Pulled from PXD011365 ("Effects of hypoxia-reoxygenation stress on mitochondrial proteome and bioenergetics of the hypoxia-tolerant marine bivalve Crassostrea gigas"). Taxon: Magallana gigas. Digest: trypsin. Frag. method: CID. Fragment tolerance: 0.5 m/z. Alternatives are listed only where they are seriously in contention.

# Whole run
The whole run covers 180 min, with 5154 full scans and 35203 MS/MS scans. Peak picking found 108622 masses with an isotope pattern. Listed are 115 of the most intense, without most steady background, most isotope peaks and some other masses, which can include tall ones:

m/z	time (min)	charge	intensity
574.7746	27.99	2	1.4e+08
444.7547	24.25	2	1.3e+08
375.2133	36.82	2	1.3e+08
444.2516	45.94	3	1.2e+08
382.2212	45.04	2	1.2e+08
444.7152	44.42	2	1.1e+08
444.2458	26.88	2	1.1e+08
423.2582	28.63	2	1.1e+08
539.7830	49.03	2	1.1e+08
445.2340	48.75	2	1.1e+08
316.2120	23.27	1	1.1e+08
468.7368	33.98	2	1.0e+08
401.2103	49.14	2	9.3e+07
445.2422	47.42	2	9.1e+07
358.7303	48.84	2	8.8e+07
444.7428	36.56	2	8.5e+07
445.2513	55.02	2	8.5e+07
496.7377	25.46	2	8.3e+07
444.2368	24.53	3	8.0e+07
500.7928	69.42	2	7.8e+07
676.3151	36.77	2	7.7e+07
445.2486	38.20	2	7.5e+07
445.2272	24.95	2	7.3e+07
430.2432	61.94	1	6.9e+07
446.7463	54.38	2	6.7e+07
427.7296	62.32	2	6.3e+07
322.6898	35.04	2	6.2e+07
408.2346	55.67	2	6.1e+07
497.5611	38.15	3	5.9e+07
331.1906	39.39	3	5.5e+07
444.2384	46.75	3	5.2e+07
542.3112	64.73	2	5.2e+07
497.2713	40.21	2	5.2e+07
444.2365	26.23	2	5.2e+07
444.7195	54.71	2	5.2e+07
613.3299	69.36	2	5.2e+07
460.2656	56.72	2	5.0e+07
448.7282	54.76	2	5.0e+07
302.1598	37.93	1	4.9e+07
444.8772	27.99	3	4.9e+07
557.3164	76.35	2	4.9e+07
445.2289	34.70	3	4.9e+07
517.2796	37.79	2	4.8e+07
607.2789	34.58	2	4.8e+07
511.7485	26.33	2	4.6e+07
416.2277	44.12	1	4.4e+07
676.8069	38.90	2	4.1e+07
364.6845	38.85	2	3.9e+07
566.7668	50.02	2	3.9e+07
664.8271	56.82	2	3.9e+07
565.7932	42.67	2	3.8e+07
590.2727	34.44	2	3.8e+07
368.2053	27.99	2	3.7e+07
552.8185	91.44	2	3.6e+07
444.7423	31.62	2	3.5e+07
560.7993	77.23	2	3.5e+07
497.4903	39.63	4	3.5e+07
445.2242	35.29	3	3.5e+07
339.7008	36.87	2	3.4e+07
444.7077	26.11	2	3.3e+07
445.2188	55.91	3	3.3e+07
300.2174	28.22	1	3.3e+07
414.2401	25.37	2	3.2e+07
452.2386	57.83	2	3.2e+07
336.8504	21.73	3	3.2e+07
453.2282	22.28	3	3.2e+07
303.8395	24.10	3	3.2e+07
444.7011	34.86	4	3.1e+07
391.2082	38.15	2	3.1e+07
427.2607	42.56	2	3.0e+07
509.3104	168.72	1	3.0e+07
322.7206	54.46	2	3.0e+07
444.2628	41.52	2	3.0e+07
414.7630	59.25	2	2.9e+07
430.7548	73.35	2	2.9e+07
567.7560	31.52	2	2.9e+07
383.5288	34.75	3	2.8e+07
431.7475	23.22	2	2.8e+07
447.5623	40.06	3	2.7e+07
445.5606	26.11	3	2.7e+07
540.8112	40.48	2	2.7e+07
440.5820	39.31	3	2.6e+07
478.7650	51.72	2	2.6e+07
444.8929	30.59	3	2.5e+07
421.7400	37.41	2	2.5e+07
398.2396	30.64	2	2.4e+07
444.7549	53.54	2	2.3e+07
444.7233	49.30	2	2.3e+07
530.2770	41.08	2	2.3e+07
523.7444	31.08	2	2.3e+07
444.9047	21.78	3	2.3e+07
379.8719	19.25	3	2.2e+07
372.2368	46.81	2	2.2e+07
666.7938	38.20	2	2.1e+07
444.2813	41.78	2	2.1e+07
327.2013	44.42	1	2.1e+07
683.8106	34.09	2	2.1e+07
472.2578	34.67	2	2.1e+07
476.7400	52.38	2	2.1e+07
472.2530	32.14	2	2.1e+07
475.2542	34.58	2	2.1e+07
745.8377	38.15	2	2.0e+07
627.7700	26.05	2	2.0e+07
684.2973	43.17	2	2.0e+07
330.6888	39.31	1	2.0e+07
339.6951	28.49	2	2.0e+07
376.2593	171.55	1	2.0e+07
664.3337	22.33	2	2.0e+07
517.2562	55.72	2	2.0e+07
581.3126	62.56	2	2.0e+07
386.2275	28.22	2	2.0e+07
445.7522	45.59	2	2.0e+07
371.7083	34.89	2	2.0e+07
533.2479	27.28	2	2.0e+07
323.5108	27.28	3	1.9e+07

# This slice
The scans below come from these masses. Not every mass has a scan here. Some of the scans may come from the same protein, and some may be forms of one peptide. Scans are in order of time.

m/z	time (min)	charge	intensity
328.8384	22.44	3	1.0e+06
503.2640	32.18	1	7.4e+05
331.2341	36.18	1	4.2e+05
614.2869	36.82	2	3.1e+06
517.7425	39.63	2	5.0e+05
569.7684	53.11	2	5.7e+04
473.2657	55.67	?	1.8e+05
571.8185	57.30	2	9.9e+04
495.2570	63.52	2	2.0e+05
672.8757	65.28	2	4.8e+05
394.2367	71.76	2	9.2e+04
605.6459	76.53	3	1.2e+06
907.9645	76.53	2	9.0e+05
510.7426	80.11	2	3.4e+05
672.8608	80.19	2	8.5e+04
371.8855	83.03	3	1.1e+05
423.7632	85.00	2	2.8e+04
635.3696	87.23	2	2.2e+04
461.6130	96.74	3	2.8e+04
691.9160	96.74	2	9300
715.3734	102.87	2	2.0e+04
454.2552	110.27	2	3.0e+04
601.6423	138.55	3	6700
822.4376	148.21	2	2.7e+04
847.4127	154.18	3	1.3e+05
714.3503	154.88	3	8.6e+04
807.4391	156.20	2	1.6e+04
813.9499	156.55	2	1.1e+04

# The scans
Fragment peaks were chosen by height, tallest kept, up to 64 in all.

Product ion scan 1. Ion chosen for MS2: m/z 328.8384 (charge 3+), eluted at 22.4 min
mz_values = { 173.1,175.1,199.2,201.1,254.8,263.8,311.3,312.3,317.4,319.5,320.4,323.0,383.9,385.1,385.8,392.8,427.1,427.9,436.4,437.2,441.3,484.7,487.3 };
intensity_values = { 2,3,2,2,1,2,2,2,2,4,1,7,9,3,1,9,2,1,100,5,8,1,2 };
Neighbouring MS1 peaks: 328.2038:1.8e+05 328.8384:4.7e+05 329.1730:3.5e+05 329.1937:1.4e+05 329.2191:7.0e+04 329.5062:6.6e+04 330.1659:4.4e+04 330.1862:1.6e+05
Candidate: ISEEELHK (prob. 0.85); SIYHATHR (prob. 0.10)
Different peptides fit this precursor.
From: EF-hand domain-containing protein (A0A8W8JP50, Magallana gigas)
Labelled peaks under the best match:
b2 201.1
b3-18 312.3
parent-18^3+ 323.0
y6-18^2+ 383.9
y6^2+ 392.8
y7^2+ 436.4

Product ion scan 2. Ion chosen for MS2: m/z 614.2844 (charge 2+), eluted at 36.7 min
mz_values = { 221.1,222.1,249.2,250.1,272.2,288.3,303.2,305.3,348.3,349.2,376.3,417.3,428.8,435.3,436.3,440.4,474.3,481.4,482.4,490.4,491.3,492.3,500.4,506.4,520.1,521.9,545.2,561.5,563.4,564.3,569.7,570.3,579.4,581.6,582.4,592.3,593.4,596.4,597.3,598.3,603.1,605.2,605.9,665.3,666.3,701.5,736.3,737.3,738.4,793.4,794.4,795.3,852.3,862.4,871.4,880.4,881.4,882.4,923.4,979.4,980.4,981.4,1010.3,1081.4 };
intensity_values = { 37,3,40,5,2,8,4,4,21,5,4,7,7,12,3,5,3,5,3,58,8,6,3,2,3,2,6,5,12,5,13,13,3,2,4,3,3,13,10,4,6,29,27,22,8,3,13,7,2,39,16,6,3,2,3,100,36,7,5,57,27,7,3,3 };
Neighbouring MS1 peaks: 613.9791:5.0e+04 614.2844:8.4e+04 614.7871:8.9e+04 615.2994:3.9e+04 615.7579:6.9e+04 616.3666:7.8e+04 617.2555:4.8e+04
Candidate: TFVSGAC[Propionamide]DASAK (prob. 0.75)
From: Guanine nucleotide-binding protein subunit beta (CGI_10019080, K1PWZ3, Magallana gigas), if the peptide is right
Labelled peaks:
a2 221.1
b2 249.2
y3-17 288.3
y3 305.3
b3 348.3
y4 376.3
b4-18 417.3
b4 435.3
b4 M+1 436.3
y10^2+ 490.4
y5 491.3
b5 492.3
b6 563.4
b6 M+1 564.3
parent-18^2+ 605.2
y6 665.3
y6 M+1 666.3
y7 736.3
b7 737.3
b7 M+1 738.4
y8 793.4
y8 M+1 794.4
b8 852.3
y9-18 862.4
y9 880.4
y9 M+1 881.4
b9 923.4
y10 979.4
y10 M+1 980.4

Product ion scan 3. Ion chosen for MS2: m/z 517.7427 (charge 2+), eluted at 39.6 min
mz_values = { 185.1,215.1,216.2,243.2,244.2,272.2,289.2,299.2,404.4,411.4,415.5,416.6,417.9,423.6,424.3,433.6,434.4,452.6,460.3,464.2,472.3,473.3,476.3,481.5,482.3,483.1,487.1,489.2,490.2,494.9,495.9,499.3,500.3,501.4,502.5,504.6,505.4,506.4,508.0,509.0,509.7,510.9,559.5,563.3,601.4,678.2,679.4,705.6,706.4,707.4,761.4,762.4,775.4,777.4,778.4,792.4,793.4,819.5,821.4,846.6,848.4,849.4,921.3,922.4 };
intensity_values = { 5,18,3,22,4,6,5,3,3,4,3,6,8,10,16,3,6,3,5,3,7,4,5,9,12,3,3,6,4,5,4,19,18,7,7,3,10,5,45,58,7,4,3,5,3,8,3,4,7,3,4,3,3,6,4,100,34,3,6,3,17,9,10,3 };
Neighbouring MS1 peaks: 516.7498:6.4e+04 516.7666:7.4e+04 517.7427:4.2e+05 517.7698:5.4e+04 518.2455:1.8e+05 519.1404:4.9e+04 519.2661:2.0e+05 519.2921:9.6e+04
Candidate: LENDETWK (prob. 0.99)
From: SLIT-ROBO Rho GTPase-activating protein 1 (CGI_10021472, K1Q0J3, Magallana gigas)
Labelled peaks:
a2 215.1
b2 243.2
y3 434.4
b4 472.3
parent-18^2+ 509.0
y4 563.3
b5 601.4
y5 678.2
y5 M+1 679.4
y6-17 775.4
y6 792.4
y6 M+1 793.4
y7 921.3
y7 M+1 922.4

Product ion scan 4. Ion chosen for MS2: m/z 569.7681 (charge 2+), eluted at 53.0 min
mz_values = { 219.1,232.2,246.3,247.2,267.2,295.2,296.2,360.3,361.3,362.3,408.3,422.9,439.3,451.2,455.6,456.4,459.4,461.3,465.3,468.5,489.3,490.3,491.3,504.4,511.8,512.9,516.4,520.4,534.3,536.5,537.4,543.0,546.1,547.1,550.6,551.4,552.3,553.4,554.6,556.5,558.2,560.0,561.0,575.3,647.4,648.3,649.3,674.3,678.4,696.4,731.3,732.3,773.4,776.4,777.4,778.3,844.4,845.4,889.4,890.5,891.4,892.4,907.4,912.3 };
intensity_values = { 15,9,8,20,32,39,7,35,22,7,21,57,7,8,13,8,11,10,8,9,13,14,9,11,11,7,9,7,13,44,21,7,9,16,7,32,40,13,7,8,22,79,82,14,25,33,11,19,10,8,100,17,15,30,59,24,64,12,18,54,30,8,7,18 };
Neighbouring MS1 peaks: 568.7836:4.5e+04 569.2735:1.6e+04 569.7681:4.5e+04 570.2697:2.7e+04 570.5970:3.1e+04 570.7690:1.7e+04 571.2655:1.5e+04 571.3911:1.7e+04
Candidate: MYIGVNNDGR (prob. 0.99)
From: DNA topoisomerase 3-alpha (CGI_10006872, K1QMX0, Magallana gigas)
Labelled peaks:
y2 232.2
a2 267.2
b2 295.2
b3 408.3
y8^2+ 422.9
y4 461.3
b4 465.3
y9^2+ 504.4
y5-17 558.2
parent-18^2+ 561.0
y5 575.3
y6 674.3
b6 678.4
y7 731.3
y7 M+1 732.3
y8 844.4
y8 M+1 845.4
b8-18 889.4
b8 907.4

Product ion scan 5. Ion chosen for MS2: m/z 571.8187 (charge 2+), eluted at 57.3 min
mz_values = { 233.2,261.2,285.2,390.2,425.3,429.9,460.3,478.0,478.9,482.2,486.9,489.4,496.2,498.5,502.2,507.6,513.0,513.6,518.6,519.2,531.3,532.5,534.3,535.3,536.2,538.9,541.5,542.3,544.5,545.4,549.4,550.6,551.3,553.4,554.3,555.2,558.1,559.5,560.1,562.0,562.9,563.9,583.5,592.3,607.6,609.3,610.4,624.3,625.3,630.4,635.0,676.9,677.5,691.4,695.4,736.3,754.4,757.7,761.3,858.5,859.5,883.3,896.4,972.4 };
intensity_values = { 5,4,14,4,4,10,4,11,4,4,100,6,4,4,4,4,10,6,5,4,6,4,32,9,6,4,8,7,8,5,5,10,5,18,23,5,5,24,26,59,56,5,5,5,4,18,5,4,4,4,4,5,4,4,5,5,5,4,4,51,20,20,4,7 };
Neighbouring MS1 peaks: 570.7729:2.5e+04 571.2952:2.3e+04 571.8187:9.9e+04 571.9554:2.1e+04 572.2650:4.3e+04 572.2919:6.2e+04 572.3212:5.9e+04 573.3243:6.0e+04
Candidate: AVNPNIPVYR (prob. 0.99)
From: DNA topoisomerase 3-alpha (CGI_10006872, K1QMX0, Magallana gigas)
Labelled peaks:
b3 285.2
y7^2+ 429.9
y8^2+ 486.9
b5 496.2
y4 534.3
y4 M+1 535.3
b6-17 592.3
b6 609.3
b6 M+1 610.4
y5-17 630.4
y7 858.5
y7 M+1 859.5
y8 972.4

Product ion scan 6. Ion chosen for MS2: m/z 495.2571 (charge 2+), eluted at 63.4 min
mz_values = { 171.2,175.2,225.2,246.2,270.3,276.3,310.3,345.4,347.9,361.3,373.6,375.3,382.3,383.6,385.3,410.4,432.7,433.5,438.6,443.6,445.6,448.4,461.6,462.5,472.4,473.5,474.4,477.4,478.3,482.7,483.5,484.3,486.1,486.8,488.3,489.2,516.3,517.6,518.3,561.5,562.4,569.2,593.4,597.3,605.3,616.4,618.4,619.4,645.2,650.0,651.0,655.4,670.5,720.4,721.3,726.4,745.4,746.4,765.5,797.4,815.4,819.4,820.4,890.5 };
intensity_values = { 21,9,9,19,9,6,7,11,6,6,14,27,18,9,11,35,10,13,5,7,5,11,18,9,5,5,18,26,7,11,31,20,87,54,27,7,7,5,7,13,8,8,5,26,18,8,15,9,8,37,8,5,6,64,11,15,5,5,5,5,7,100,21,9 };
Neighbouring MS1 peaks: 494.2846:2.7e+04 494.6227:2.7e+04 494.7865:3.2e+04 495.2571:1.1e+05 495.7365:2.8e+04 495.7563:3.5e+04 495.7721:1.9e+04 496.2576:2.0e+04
Candidate: VAVDMEGIR (prob. 0.99)
From: DNA topoisomerase 3-alpha (CGI_10006872, K1QMX0, Magallana gigas)
Labelled peaks:
b2 171.2
y1 175.2
b3 270.3
y3 345.4
b4 385.3
y7^2+ 410.4
y4 474.4
parent-18^2+ 486.1
a5 488.3
b5 516.3
y5 605.3
b6 645.2
y6 720.4
y6 M+1 721.3
b8-18 797.4
b8 815.4
y7 819.4
y7 M+1 820.4
y8 890.5

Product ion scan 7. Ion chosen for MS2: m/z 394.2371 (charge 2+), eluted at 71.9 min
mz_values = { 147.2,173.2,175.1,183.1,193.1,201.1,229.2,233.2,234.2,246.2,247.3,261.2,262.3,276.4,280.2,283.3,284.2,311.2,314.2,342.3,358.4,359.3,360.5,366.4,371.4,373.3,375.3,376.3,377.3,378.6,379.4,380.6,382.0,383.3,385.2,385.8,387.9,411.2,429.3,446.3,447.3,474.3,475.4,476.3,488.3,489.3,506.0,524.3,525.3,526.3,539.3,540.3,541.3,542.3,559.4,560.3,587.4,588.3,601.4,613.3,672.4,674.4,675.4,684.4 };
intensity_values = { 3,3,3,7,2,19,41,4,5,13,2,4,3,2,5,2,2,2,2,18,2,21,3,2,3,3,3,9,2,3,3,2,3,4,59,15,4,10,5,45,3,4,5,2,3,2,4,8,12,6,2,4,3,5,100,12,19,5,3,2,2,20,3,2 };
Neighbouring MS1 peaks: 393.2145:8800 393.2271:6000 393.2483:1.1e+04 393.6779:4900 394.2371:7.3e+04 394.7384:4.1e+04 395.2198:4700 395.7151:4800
Candidate: LDLSLAR (prob. 0.99)
From: G-protein-signaling modulator 2 (CGI_10024438, K1RFG0, Magallana gigas)
Labelled peaks:
y1 175.1
a2 201.1
b2 229.2
y2 246.2
a3 314.2
b3 or y3-17 342.3
y3 359.3
y3 M+1 360.5
parent-18^2+ 385.2
b4-18 411.2
y4 446.3
y4 M+1 447.3
b5-18 524.3
y5 559.4
y5 M+1 560.3
y6 674.4
y6 M+1 675.4

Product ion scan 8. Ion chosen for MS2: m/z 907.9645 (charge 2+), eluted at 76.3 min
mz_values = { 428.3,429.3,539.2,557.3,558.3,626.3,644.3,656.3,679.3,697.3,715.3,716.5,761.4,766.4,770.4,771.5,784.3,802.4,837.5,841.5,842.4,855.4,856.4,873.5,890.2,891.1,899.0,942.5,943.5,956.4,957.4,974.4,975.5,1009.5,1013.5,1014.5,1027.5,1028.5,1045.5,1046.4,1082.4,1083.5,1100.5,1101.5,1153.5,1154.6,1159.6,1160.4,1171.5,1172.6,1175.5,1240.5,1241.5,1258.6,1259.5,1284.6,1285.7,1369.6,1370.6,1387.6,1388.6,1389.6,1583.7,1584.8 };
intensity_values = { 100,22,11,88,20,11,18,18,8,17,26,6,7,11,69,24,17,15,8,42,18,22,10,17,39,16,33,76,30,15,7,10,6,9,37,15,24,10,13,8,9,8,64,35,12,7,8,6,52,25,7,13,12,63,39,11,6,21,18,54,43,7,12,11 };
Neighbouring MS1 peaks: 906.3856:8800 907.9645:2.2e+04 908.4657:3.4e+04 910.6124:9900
Candidate: AAADTTLASATANVEPVGR (prob. 0.99)
From: Guanine nucleotide-binding protein subunit beta (CGI_10019080, K1PWZ3, Magallana gigas)
Labelled peaks:
y4 428.3
y4 M+1 429.3
y5-18 539.2
y5 557.3
y5 M+1 558.3
b7-18 626.3
b7 644.3
y6 656.3
b8-18 697.3
b8 715.3
b8 M+1 716.5
y7 770.4
y7 M+1 771.5
b9-18 784.3
b9 802.4
y8 841.5
y8 M+1 842.4
b10-18 855.4
b10-18 M+1 856.4
b10 873.5
parent-18^2+ 899.0
y9 942.5
y9 M+1 943.5
b11-18 956.4
b11 974.4
b11 M+1 975.5
y10 1013.5
y10 M+1 1014.5
b12-18 1027.5
b12-18 M+1 1028.5
b12 1045.5
b12 M+1 1046.4
y11 1100.5
y11 M+1 1101.5
y12-18 1153.5
b13 1159.6
b13 M+1 1160.4
y12 1171.5
y12 M+1 1172.6
b14-18 1240.5
b14 1258.6
b14 M+1 1259.5
y13 1284.6
y13 M+1 1285.7
b15-18 1369.6
b15 1387.6
b15 M+1 1388.6
b17 1583.7

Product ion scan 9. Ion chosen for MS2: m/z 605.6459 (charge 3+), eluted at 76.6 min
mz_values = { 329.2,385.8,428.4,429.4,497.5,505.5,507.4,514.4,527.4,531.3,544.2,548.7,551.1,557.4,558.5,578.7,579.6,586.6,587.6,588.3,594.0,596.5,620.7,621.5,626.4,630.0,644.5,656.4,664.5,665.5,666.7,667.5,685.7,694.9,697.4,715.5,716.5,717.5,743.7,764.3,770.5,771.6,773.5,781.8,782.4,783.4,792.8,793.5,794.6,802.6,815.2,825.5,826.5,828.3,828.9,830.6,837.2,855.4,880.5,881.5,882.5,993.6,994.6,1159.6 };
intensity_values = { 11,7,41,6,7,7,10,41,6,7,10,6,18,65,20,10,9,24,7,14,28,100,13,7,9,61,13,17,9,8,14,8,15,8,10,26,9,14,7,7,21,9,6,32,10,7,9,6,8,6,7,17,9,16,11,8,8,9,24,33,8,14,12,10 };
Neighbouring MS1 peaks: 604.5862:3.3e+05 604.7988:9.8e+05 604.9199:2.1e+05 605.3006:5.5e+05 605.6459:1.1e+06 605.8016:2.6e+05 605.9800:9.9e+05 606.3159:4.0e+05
The same neutral mass as scan 8, at another charge and at about the same time. Recurring here: that scan's b7, b8, b9, b13, y4, y5, y6 and y7.
Candidate: AAADTTLASATANVEPVGR (prob. 0.99)
From: Guanine nucleotide-binding protein subunit beta (CGI_10019080, K1PWZ3, Magallana gigas)
Labelled peaks:
b4 329.2
y7^2+ 385.8
y4 428.4
y4 M+1 429.4
y10^2+ 507.4
b12-18^2+ 514.4
b6 531.3
y11^2+ 551.1
y5 557.4
y5 M+1 558.5
y12^2+ 586.6
b7-18 626.4
b14^2+ 630.0
b7 644.5
y6 656.4
b15-18^2+ 685.7
b8-18 697.4
b8 715.5
b8 M+1 716.5
y7 770.5
y7 M+1 771.6
b9 802.6
y17^2+ 837.2
b13 1159.6

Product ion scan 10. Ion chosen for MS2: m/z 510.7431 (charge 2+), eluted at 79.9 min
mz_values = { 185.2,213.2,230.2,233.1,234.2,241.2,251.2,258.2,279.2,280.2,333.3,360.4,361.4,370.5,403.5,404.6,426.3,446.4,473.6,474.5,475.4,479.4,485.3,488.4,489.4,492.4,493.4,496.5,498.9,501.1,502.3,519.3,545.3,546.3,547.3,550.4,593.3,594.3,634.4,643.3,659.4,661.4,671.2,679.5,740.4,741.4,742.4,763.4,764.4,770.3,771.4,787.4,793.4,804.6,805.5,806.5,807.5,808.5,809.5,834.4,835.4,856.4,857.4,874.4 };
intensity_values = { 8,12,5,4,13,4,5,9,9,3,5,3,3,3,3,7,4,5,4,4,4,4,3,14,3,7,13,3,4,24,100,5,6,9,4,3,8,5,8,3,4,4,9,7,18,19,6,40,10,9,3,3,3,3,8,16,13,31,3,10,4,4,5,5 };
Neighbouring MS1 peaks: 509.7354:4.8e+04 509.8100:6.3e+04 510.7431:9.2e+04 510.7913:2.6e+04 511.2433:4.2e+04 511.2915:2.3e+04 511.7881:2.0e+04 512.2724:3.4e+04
Candidate: WAEDWVSK (prob. 0.99)
From: Transmembrane protein 143 (A0A8W8JR26, Magallana gigas)
Labelled peaks:
a2 230.2
y2 234.2
b2 258.2
y3 333.3
y4 519.3
y5 634.4
y6 763.4
y6 M+1 764.4
b6 787.4
y7 834.4
y7 M+1 835.4
b7-18 856.4
b7 874.4

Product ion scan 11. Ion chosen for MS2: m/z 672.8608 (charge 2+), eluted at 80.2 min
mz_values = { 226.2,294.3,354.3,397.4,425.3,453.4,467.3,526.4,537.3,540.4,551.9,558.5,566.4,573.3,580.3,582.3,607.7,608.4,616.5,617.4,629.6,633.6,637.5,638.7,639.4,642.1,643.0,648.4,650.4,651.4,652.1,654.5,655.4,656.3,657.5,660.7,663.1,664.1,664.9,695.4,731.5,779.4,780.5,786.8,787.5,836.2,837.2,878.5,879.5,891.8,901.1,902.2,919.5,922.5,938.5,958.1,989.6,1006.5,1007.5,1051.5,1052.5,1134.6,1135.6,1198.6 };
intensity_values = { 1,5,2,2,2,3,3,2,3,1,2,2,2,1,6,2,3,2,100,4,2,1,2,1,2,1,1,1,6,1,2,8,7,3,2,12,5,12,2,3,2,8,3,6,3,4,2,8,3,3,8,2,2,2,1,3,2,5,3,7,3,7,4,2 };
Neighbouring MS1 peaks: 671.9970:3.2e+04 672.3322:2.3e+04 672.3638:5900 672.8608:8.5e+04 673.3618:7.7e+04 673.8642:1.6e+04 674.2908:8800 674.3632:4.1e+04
Candidate: IPGAQVEINEFK (prob. 0.99)
From: SLIT-ROBO Rho GTPase-activating protein 1 (CGI_10021472, K1Q0J3, Magallana gigas)
Labelled peaks:
y2 294.3
b5 467.3
y4 537.3
b6 566.4
y11^2+ 616.5
y5 650.4
y5 M+1 651.4
parent-18^2+ 664.1
b7 695.4
y6 779.4
y7 878.5
y7 M+1 879.5
b9 922.5
y8-17 989.6
y8 1006.5
y8 M+1 1007.5
b10 1051.5
b10 M+1 1052.5
y10 1134.6
y10 M+1 1135.6
b11 1198.6

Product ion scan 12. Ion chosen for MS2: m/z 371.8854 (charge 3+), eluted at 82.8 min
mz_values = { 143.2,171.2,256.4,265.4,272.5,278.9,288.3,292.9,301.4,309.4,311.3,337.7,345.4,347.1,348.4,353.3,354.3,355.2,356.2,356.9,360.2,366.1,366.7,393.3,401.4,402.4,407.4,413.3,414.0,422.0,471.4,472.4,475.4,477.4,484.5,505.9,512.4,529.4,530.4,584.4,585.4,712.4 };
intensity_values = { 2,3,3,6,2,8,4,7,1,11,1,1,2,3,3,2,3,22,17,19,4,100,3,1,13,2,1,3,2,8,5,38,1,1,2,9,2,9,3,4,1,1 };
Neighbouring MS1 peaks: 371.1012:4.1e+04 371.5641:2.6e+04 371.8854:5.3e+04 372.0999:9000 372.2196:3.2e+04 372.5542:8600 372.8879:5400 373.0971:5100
Candidate: no reliable match

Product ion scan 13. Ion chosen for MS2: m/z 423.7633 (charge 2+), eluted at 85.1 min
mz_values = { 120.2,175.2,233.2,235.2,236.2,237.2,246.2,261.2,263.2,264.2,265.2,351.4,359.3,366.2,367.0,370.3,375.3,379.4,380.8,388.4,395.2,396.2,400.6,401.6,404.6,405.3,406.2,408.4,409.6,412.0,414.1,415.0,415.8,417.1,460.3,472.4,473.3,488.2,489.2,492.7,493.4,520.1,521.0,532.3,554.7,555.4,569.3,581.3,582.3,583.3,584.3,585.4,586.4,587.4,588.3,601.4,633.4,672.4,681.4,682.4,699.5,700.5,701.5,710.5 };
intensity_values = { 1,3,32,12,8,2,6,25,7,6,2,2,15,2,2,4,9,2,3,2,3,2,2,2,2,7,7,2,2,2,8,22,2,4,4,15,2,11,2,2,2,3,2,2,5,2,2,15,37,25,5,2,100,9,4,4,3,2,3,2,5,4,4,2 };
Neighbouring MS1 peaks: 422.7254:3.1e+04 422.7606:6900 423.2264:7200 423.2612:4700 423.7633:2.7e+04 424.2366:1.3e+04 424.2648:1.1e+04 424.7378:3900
Candidate: FLNLIAR (prob. 0.99)
From: PX domain-containing protein (A0A8W8HRH5, Magallana gigas)
Labelled peaks:
y1 175.2
a2 233.2
y2 246.2
b2 261.2
y3 359.3
b3 375.3
parent-18^2+ 415.0
a4 460.3
y4 472.4
y4 M+1 473.3
b4 488.2
b4 M+1 489.2
y5-17 569.3
y5 586.4
y5 M+1 587.4
b5 601.4
y6 699.5

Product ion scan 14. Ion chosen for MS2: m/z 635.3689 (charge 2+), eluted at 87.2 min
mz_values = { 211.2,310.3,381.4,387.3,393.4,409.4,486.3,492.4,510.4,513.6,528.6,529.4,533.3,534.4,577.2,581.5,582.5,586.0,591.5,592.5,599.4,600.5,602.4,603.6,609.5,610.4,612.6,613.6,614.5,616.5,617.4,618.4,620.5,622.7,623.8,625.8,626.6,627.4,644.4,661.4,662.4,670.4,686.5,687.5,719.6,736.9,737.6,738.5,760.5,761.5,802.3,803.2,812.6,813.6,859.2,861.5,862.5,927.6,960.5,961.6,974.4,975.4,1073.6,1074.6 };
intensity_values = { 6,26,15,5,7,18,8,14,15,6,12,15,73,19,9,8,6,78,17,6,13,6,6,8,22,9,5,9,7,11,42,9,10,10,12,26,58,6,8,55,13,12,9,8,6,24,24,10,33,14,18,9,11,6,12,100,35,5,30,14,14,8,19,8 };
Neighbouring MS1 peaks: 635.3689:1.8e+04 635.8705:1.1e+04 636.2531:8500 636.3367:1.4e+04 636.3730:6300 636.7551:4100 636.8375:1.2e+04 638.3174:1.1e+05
Candidate: VPLVTVQPFNR (prob. 0.99)
From: DNA topoisomerase 3-alpha (CGI_10006872, K1QMX0, Magallana gigas)
Labelled peaks:
b3 310.3
b4 409.4
b5-18 492.4
b5 510.4
y4 533.3
y4 M+1 534.4
a6 581.5
y10^2+ 586.0
b6-18 591.5
b6-18 M+1 592.5
b6 609.5
b6 M+1 610.4
parent-18^2+ 626.6
y5-17 644.4
y5 661.4
y5 M+1 662.4
b7-18 719.6
b7 737.6
b7 M+1 738.5
y6 760.5
y6 M+1 761.5
y7 861.5
y7 M+1 862.5
y8 960.5
y8 M+1 961.6
y9 1073.6
y9 M+1 1074.6

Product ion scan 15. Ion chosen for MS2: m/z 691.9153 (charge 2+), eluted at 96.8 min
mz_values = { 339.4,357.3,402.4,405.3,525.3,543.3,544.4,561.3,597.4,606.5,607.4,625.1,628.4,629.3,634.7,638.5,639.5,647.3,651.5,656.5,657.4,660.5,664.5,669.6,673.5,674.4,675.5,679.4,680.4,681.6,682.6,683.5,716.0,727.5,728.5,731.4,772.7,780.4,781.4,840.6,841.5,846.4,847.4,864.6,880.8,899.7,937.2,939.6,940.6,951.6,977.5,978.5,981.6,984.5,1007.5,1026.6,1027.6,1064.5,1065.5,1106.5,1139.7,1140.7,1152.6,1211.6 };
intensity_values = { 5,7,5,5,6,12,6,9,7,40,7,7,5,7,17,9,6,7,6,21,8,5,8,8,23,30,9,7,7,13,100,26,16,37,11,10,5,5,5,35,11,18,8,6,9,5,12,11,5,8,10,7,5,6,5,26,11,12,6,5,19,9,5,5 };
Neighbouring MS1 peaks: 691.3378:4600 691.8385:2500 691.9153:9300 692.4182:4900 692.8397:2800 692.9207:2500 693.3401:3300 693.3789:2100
Candidate: DKLSVLPLDAAIK (prob. 0.99)
From: Transmembrane protein 143 (A0A8W8JR26, Magallana gigas)
Labelled peaks:
b3 357.3
y4 402.4
b5-18 525.3
b5 543.3
b5 M+1 544.4
y11-18^2+ 561.3
y12^2+ 634.7
b6-18 638.5
b6 656.5
b6 M+1 657.4
parent-18^2+ 682.6
y7 727.5
y7 M+1 728.5
y8 840.6
y8 M+1 841.5
y9 939.6
y9 M+1 940.6
b9 981.6
y10 1026.6
y10 M+1 1027.6
y11 1139.7
y11 M+1 1140.7

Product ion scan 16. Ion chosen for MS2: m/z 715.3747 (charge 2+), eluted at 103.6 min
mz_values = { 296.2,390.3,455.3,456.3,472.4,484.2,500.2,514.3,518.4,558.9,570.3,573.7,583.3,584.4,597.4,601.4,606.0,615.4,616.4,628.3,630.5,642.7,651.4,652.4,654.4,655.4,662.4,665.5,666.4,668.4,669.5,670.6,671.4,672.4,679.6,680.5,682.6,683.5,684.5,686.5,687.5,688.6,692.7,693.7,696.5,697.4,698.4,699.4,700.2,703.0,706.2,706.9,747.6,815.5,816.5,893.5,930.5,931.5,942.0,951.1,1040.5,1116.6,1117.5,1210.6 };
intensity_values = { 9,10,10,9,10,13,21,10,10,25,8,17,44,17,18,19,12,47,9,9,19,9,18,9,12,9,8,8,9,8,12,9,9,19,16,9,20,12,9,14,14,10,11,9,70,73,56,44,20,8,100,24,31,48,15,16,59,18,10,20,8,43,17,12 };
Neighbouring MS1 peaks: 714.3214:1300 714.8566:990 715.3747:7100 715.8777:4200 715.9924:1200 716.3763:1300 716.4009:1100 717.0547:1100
Candidate: LSIWDVPTQTNR (prob. 0.90)
From: Angio-associated migratory cell protein (A0A8W8LBA4, Magallana gigas)
Labelled peaks:
b3-18 296.2
y3 390.3
a4 472.4
b4 or y4-18 500.2
y4 518.4
y9^2+ 558.9
b5-18 597.4
b5 615.4
b5 M+1 616.4
b6-18 696.5
parent-18^2+ 706.2
y7 815.5
y7 M+1 816.5
y8 930.5
y8 M+1 931.5
b9 1040.5
y9 1116.6
y9 M+1 1117.5

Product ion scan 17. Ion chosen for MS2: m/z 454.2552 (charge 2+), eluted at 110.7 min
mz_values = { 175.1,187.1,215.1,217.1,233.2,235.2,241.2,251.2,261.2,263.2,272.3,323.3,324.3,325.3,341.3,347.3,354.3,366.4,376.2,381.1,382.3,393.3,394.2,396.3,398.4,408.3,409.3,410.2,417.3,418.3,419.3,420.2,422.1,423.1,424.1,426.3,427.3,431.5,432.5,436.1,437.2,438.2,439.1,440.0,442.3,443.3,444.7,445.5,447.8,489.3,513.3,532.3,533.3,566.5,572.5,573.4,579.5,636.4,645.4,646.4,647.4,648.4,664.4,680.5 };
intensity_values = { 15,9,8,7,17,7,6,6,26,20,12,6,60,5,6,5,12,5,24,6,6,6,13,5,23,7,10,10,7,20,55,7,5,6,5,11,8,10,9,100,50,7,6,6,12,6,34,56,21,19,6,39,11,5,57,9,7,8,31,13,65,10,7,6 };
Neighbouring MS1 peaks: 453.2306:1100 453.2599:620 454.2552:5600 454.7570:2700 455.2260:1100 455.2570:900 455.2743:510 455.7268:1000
Candidate: FDILFPR (prob. 0.98)
From: Uncharacterized protein (A0A8W8IVB7, Magallana gigas)
Labelled peaks:
y1 175.1
a2 235.2
b2 263.2
y2 272.3
y5^2+ 323.3
b3 376.2
y3 419.3
y3 M+1 420.2
parent-18^2+ 445.5
b4 489.3
y4 532.3
y4 M+1 533.3
b5 636.4
y5 645.4
y5 M+1 646.4

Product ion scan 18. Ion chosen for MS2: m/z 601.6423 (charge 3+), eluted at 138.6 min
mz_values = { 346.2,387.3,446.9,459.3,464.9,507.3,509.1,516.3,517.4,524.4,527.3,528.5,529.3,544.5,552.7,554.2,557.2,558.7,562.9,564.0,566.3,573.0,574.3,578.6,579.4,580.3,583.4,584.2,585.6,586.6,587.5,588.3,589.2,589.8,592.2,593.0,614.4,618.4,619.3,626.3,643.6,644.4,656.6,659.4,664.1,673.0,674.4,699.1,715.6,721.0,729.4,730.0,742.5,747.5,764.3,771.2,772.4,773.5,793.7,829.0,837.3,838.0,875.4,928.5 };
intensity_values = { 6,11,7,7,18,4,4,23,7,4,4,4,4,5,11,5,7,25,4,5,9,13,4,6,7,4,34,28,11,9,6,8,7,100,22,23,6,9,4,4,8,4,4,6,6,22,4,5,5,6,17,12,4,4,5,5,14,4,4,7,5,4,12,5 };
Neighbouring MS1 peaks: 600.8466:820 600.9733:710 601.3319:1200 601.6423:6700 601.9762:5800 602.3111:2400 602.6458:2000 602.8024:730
Candidate: [Acetyl]-SSELEALRQETEQLK (prob. 0.99)
From: Guanine nucleotide-binding protein subunit beta (CGI_10019080, K1PWZ3, Magallana gigas)
Labelled peaks:
b3 346.2
b4 459.3
b8^2+ 464.9
y8^2+ 516.3
y14^3+ 558.7
y9^2+ 573.0
b5 588.3
y5 618.4
y5 M+1 619.3
b6 659.4
y11^2+ 673.0
y12^2+ or y6-18 729.4
y6 747.5
b7 or b13^2+ 772.4
y7 875.4
b8 928.5

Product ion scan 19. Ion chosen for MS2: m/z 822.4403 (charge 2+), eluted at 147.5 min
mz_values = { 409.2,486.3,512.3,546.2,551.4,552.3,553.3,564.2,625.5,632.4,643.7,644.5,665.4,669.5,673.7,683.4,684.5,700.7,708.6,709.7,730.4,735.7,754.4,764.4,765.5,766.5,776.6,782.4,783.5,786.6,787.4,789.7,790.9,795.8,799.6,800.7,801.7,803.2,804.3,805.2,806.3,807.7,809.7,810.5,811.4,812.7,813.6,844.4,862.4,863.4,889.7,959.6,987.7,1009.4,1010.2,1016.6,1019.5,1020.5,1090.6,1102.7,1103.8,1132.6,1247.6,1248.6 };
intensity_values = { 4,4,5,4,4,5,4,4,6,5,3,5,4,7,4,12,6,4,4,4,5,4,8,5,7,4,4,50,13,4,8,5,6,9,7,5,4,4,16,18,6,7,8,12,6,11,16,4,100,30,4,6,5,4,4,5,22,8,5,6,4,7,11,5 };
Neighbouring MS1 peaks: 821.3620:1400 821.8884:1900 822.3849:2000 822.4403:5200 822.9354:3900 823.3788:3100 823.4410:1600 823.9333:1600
Candidate: unknown

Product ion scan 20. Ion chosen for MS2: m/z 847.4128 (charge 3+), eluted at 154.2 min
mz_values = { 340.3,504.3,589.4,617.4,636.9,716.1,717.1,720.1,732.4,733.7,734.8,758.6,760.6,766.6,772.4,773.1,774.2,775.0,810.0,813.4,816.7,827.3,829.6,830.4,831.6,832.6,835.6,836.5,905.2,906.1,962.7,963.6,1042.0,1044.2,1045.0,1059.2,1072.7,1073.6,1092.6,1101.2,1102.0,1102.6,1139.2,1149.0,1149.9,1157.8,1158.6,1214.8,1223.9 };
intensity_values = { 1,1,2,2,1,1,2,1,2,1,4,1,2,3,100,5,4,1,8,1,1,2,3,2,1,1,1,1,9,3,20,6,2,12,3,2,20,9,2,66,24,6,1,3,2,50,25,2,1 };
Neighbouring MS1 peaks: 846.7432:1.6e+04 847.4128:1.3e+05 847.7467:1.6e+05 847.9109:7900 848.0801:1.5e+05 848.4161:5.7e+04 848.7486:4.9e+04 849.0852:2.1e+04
Candidate: LLLGGYDDFNC[Carbamidomethyl]NVWDVLKQDR (prob. 0.99)
From: Guanine nucleotide-binding protein subunit beta (CGI_10019080, K1PWZ3, Magallana gigas)
Labelled peaks:
y19^3+ 772.4
y20^3+ 810.0
b8-18 829.6
b8-18 M+1 830.4
y14^2+ 905.2
y15^2+ 962.7
y16^2+ 1044.2
y17^2+ 1072.7
y18^2+ 1101.2
y19^2+ 1157.8

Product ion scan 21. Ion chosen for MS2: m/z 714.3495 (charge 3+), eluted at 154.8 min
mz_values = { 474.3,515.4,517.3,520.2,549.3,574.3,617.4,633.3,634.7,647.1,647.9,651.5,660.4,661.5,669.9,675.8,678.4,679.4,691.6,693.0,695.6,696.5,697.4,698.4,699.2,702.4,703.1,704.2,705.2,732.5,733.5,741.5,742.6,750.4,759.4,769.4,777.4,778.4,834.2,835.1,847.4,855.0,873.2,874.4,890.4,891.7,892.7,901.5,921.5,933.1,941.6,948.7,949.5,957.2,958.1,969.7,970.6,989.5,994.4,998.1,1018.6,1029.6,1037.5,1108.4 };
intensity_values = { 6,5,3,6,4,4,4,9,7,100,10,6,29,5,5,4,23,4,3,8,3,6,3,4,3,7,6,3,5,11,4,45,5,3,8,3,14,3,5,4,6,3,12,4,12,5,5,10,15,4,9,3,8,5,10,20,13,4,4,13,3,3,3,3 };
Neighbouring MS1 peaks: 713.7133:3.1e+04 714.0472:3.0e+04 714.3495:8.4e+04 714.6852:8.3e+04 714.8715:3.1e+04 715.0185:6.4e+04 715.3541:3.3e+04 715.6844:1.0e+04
Candidate: LLLGGYDDFNC[Carbamidomethyl]NVWDVLK (prob. 0.99)
From: Guanine nucleotide-binding protein subunit beta (CGI_10019080, K1PWZ3, Magallana gigas)
Labelled peaks:
y4 474.3
y9^2+ 574.3
b6 617.4
y5 660.4
y5 M+1 661.5
b7 732.5
b7 M+1 733.5
b13^2+ 741.5
y6 759.4
b8 847.4
y14^2+ or y7 873.2
y15^2+ 901.5
b16^2+ 941.6
y16^2+ 958.1
b9 994.4
b17^2+ 998.1
b10 1108.4

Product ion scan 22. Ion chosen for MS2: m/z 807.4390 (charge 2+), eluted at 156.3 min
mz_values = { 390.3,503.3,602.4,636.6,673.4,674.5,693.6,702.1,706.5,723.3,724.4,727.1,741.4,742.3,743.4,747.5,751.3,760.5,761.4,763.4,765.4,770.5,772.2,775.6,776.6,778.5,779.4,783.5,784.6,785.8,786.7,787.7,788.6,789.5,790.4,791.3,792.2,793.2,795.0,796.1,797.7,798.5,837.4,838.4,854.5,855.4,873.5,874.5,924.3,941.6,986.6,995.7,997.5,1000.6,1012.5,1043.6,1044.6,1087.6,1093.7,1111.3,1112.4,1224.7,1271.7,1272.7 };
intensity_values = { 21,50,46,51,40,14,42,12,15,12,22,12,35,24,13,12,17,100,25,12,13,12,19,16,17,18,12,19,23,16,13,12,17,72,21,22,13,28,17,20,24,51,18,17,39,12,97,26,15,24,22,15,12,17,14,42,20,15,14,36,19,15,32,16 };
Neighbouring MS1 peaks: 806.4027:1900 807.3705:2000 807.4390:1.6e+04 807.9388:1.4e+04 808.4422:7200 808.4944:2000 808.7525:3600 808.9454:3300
Candidate: LDNPMGLLSAVLQSR (prob. 0.99)
From: Large ribosomal subunit protein mL44 (CGI_10021936, K1R8V6, Magallana gigas)
Labelled peaks:
y3 390.3
y4 503.3
y5 602.4
y12^2+ 636.6
y6 673.4
y6 M+1 674.5
y13^2+ 693.6
b7-18 723.3
b7-17 724.4
b7 741.4
y7 760.5
y7 M+1 761.4
parent-18^2+ 798.5
b8-17 837.4
b8 854.5
b8 M+1 855.4
y8 873.5
y8 M+1 874.5
b9 941.6
y9 986.6
b10 1012.5
y10 1043.6
y10 M+1 1044.6
b11-18 1093.7
b12 1224.7
y12 1271.7
y12 M+1 1272.7

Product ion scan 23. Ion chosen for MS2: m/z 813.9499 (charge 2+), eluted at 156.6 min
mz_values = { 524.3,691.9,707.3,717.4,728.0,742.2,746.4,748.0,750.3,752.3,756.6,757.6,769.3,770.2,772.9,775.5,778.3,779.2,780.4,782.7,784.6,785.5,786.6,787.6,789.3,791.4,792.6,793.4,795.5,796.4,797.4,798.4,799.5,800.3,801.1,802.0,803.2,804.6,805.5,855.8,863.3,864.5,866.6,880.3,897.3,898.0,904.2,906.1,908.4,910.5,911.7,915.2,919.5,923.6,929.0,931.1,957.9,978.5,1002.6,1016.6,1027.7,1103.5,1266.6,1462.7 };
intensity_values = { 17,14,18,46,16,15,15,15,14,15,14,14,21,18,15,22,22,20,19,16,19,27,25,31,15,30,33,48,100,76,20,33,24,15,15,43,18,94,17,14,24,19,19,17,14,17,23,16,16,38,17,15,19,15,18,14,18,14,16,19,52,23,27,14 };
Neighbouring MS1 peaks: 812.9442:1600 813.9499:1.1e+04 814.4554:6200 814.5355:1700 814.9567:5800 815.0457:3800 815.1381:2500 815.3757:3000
Candidate: [Gln->pyro-Glu]-QVAELSSLVDQLTIK (prob. 0.90)
From: Paramyosin (A0A8W8KVL6, Magallana gigas)
Labelled peaks:
b5 524.3
y6 717.4
b8-18 793.4
parent-18^2+ 804.6
b9 910.5
b9 M+1 911.7
y9 1016.6
y10 1103.5
b12 1266.6
b14-18 1462.7

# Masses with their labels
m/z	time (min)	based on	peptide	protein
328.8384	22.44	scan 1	ISEEELHK	EF-hand domain-containing protein (A0A8W8JP50)
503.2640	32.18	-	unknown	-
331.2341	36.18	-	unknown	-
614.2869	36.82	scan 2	TFVSGAC[Propionamide]DASAK (uncertain)	Guanine nucleotide-binding protein subunit beta (K1PWZ3), if the peptide is right
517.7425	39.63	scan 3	LENDETWK	SLIT-ROBO Rho GTPase-activating protein 1 (K1Q0J3)
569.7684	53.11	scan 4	MYIGVNNDGR	DNA topoisomerase 3-alpha (K1QMX0)
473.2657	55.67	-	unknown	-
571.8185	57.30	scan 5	AVNPNIPVYR	DNA topoisomerase 3-alpha (K1QMX0)
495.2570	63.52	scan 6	VAVDMEGIR	DNA topoisomerase 3-alpha (K1QMX0)
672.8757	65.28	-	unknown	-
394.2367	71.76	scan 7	LDLSLAR	G-protein-signaling modulator 2 (K1RFG0)
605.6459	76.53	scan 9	AAADTTLASATANVEPVGR	Guanine nucleotide-binding protein subunit beta (K1PWZ3)
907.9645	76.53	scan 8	AAADTTLASATANVEPVGR	Guanine nucleotide-binding protein subunit beta (K1PWZ3)
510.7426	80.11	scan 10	WAEDWVSK	Transmembrane protein 143 (A0A8W8JR26)
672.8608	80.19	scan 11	IPGAQVEINEFK	SLIT-ROBO Rho GTPase-activating protein 1 (K1Q0J3)
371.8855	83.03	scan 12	unknown	-
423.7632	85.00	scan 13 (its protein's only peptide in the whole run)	FLNLIAR	PX domain-containing protein (A0A8W8HRH5) (rests on one peptide)
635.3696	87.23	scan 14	VPLVTVQPFNR	DNA topoisomerase 3-alpha (K1QMX0)
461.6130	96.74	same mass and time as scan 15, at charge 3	DKLSVLPLDAAIK	Transmembrane protein 143 (A0A8W8JR26)
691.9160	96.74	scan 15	DKLSVLPLDAAIK	Transmembrane protein 143 (A0A8W8JR26)
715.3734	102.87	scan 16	LSIWDVPTQTNR	Angio-associated migratory cell protein (A0A8W8LBA4)
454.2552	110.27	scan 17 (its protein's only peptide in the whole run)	FDILFPR	Uncharacterized protein (A0A8W8IVB7) (rests on one peptide)
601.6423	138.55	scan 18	[Acetyl]-SSELEALRQETEQLK	Guanine nucleotide-binding protein subunit beta (K1PWZ3)
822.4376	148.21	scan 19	unknown	-
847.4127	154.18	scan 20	LLLGGYDDFNC[Carbamidomethyl]NVWDVLKQDR	Guanine nucleotide-binding protein subunit beta (K1PWZ3)
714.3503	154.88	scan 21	LLLGGYDDFNC[Carbamidomethyl]NVWDVLK	Guanine nucleotide-binding protein subunit beta (K1PWZ3)
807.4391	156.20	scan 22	LDNPMGLLSAVLQSR	Large ribosomal subunit protein mL44 (K1R8V6)
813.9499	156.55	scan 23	[Gln->pyro-Glu]-QVAELSSLVDQLTIK	Paramyosin (A0A8W8KVL6)

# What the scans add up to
- Scans 3 and 11: 2 peptides of SLIT-ROBO Rho GTPase-activating protein 1 (CGI_10021472, K1Q0J3, Magallana gigas). These scans cover residues 406-413 and 564-575 of its 1154 residues.
- Scans 4, 5, 6 and 14: 4 peptides of DNA topoisomerase 3-alpha (CGI_10006872, K1QMX0, Magallana gigas). These scans cover residues 83-92, 466-475, 666-676 and 1073-1081 of its 1950 residues.
- Scans 8, 9, 18, 20 and 21: 4 peptides of Guanine nucleotide-binding protein subunit beta (CGI_10019080, K1PWZ3, Magallana gigas). These scans cover residues 2-16, 25-43 and 285-305 of its 341 residues. Scan 2 may belong here too.
- Scans 10 and 15: 2 peptides of Transmembrane protein 143 (A0A8W8JR26, Magallana gigas). These scans cover residues 427-434 and 462-474 of its 525 residues.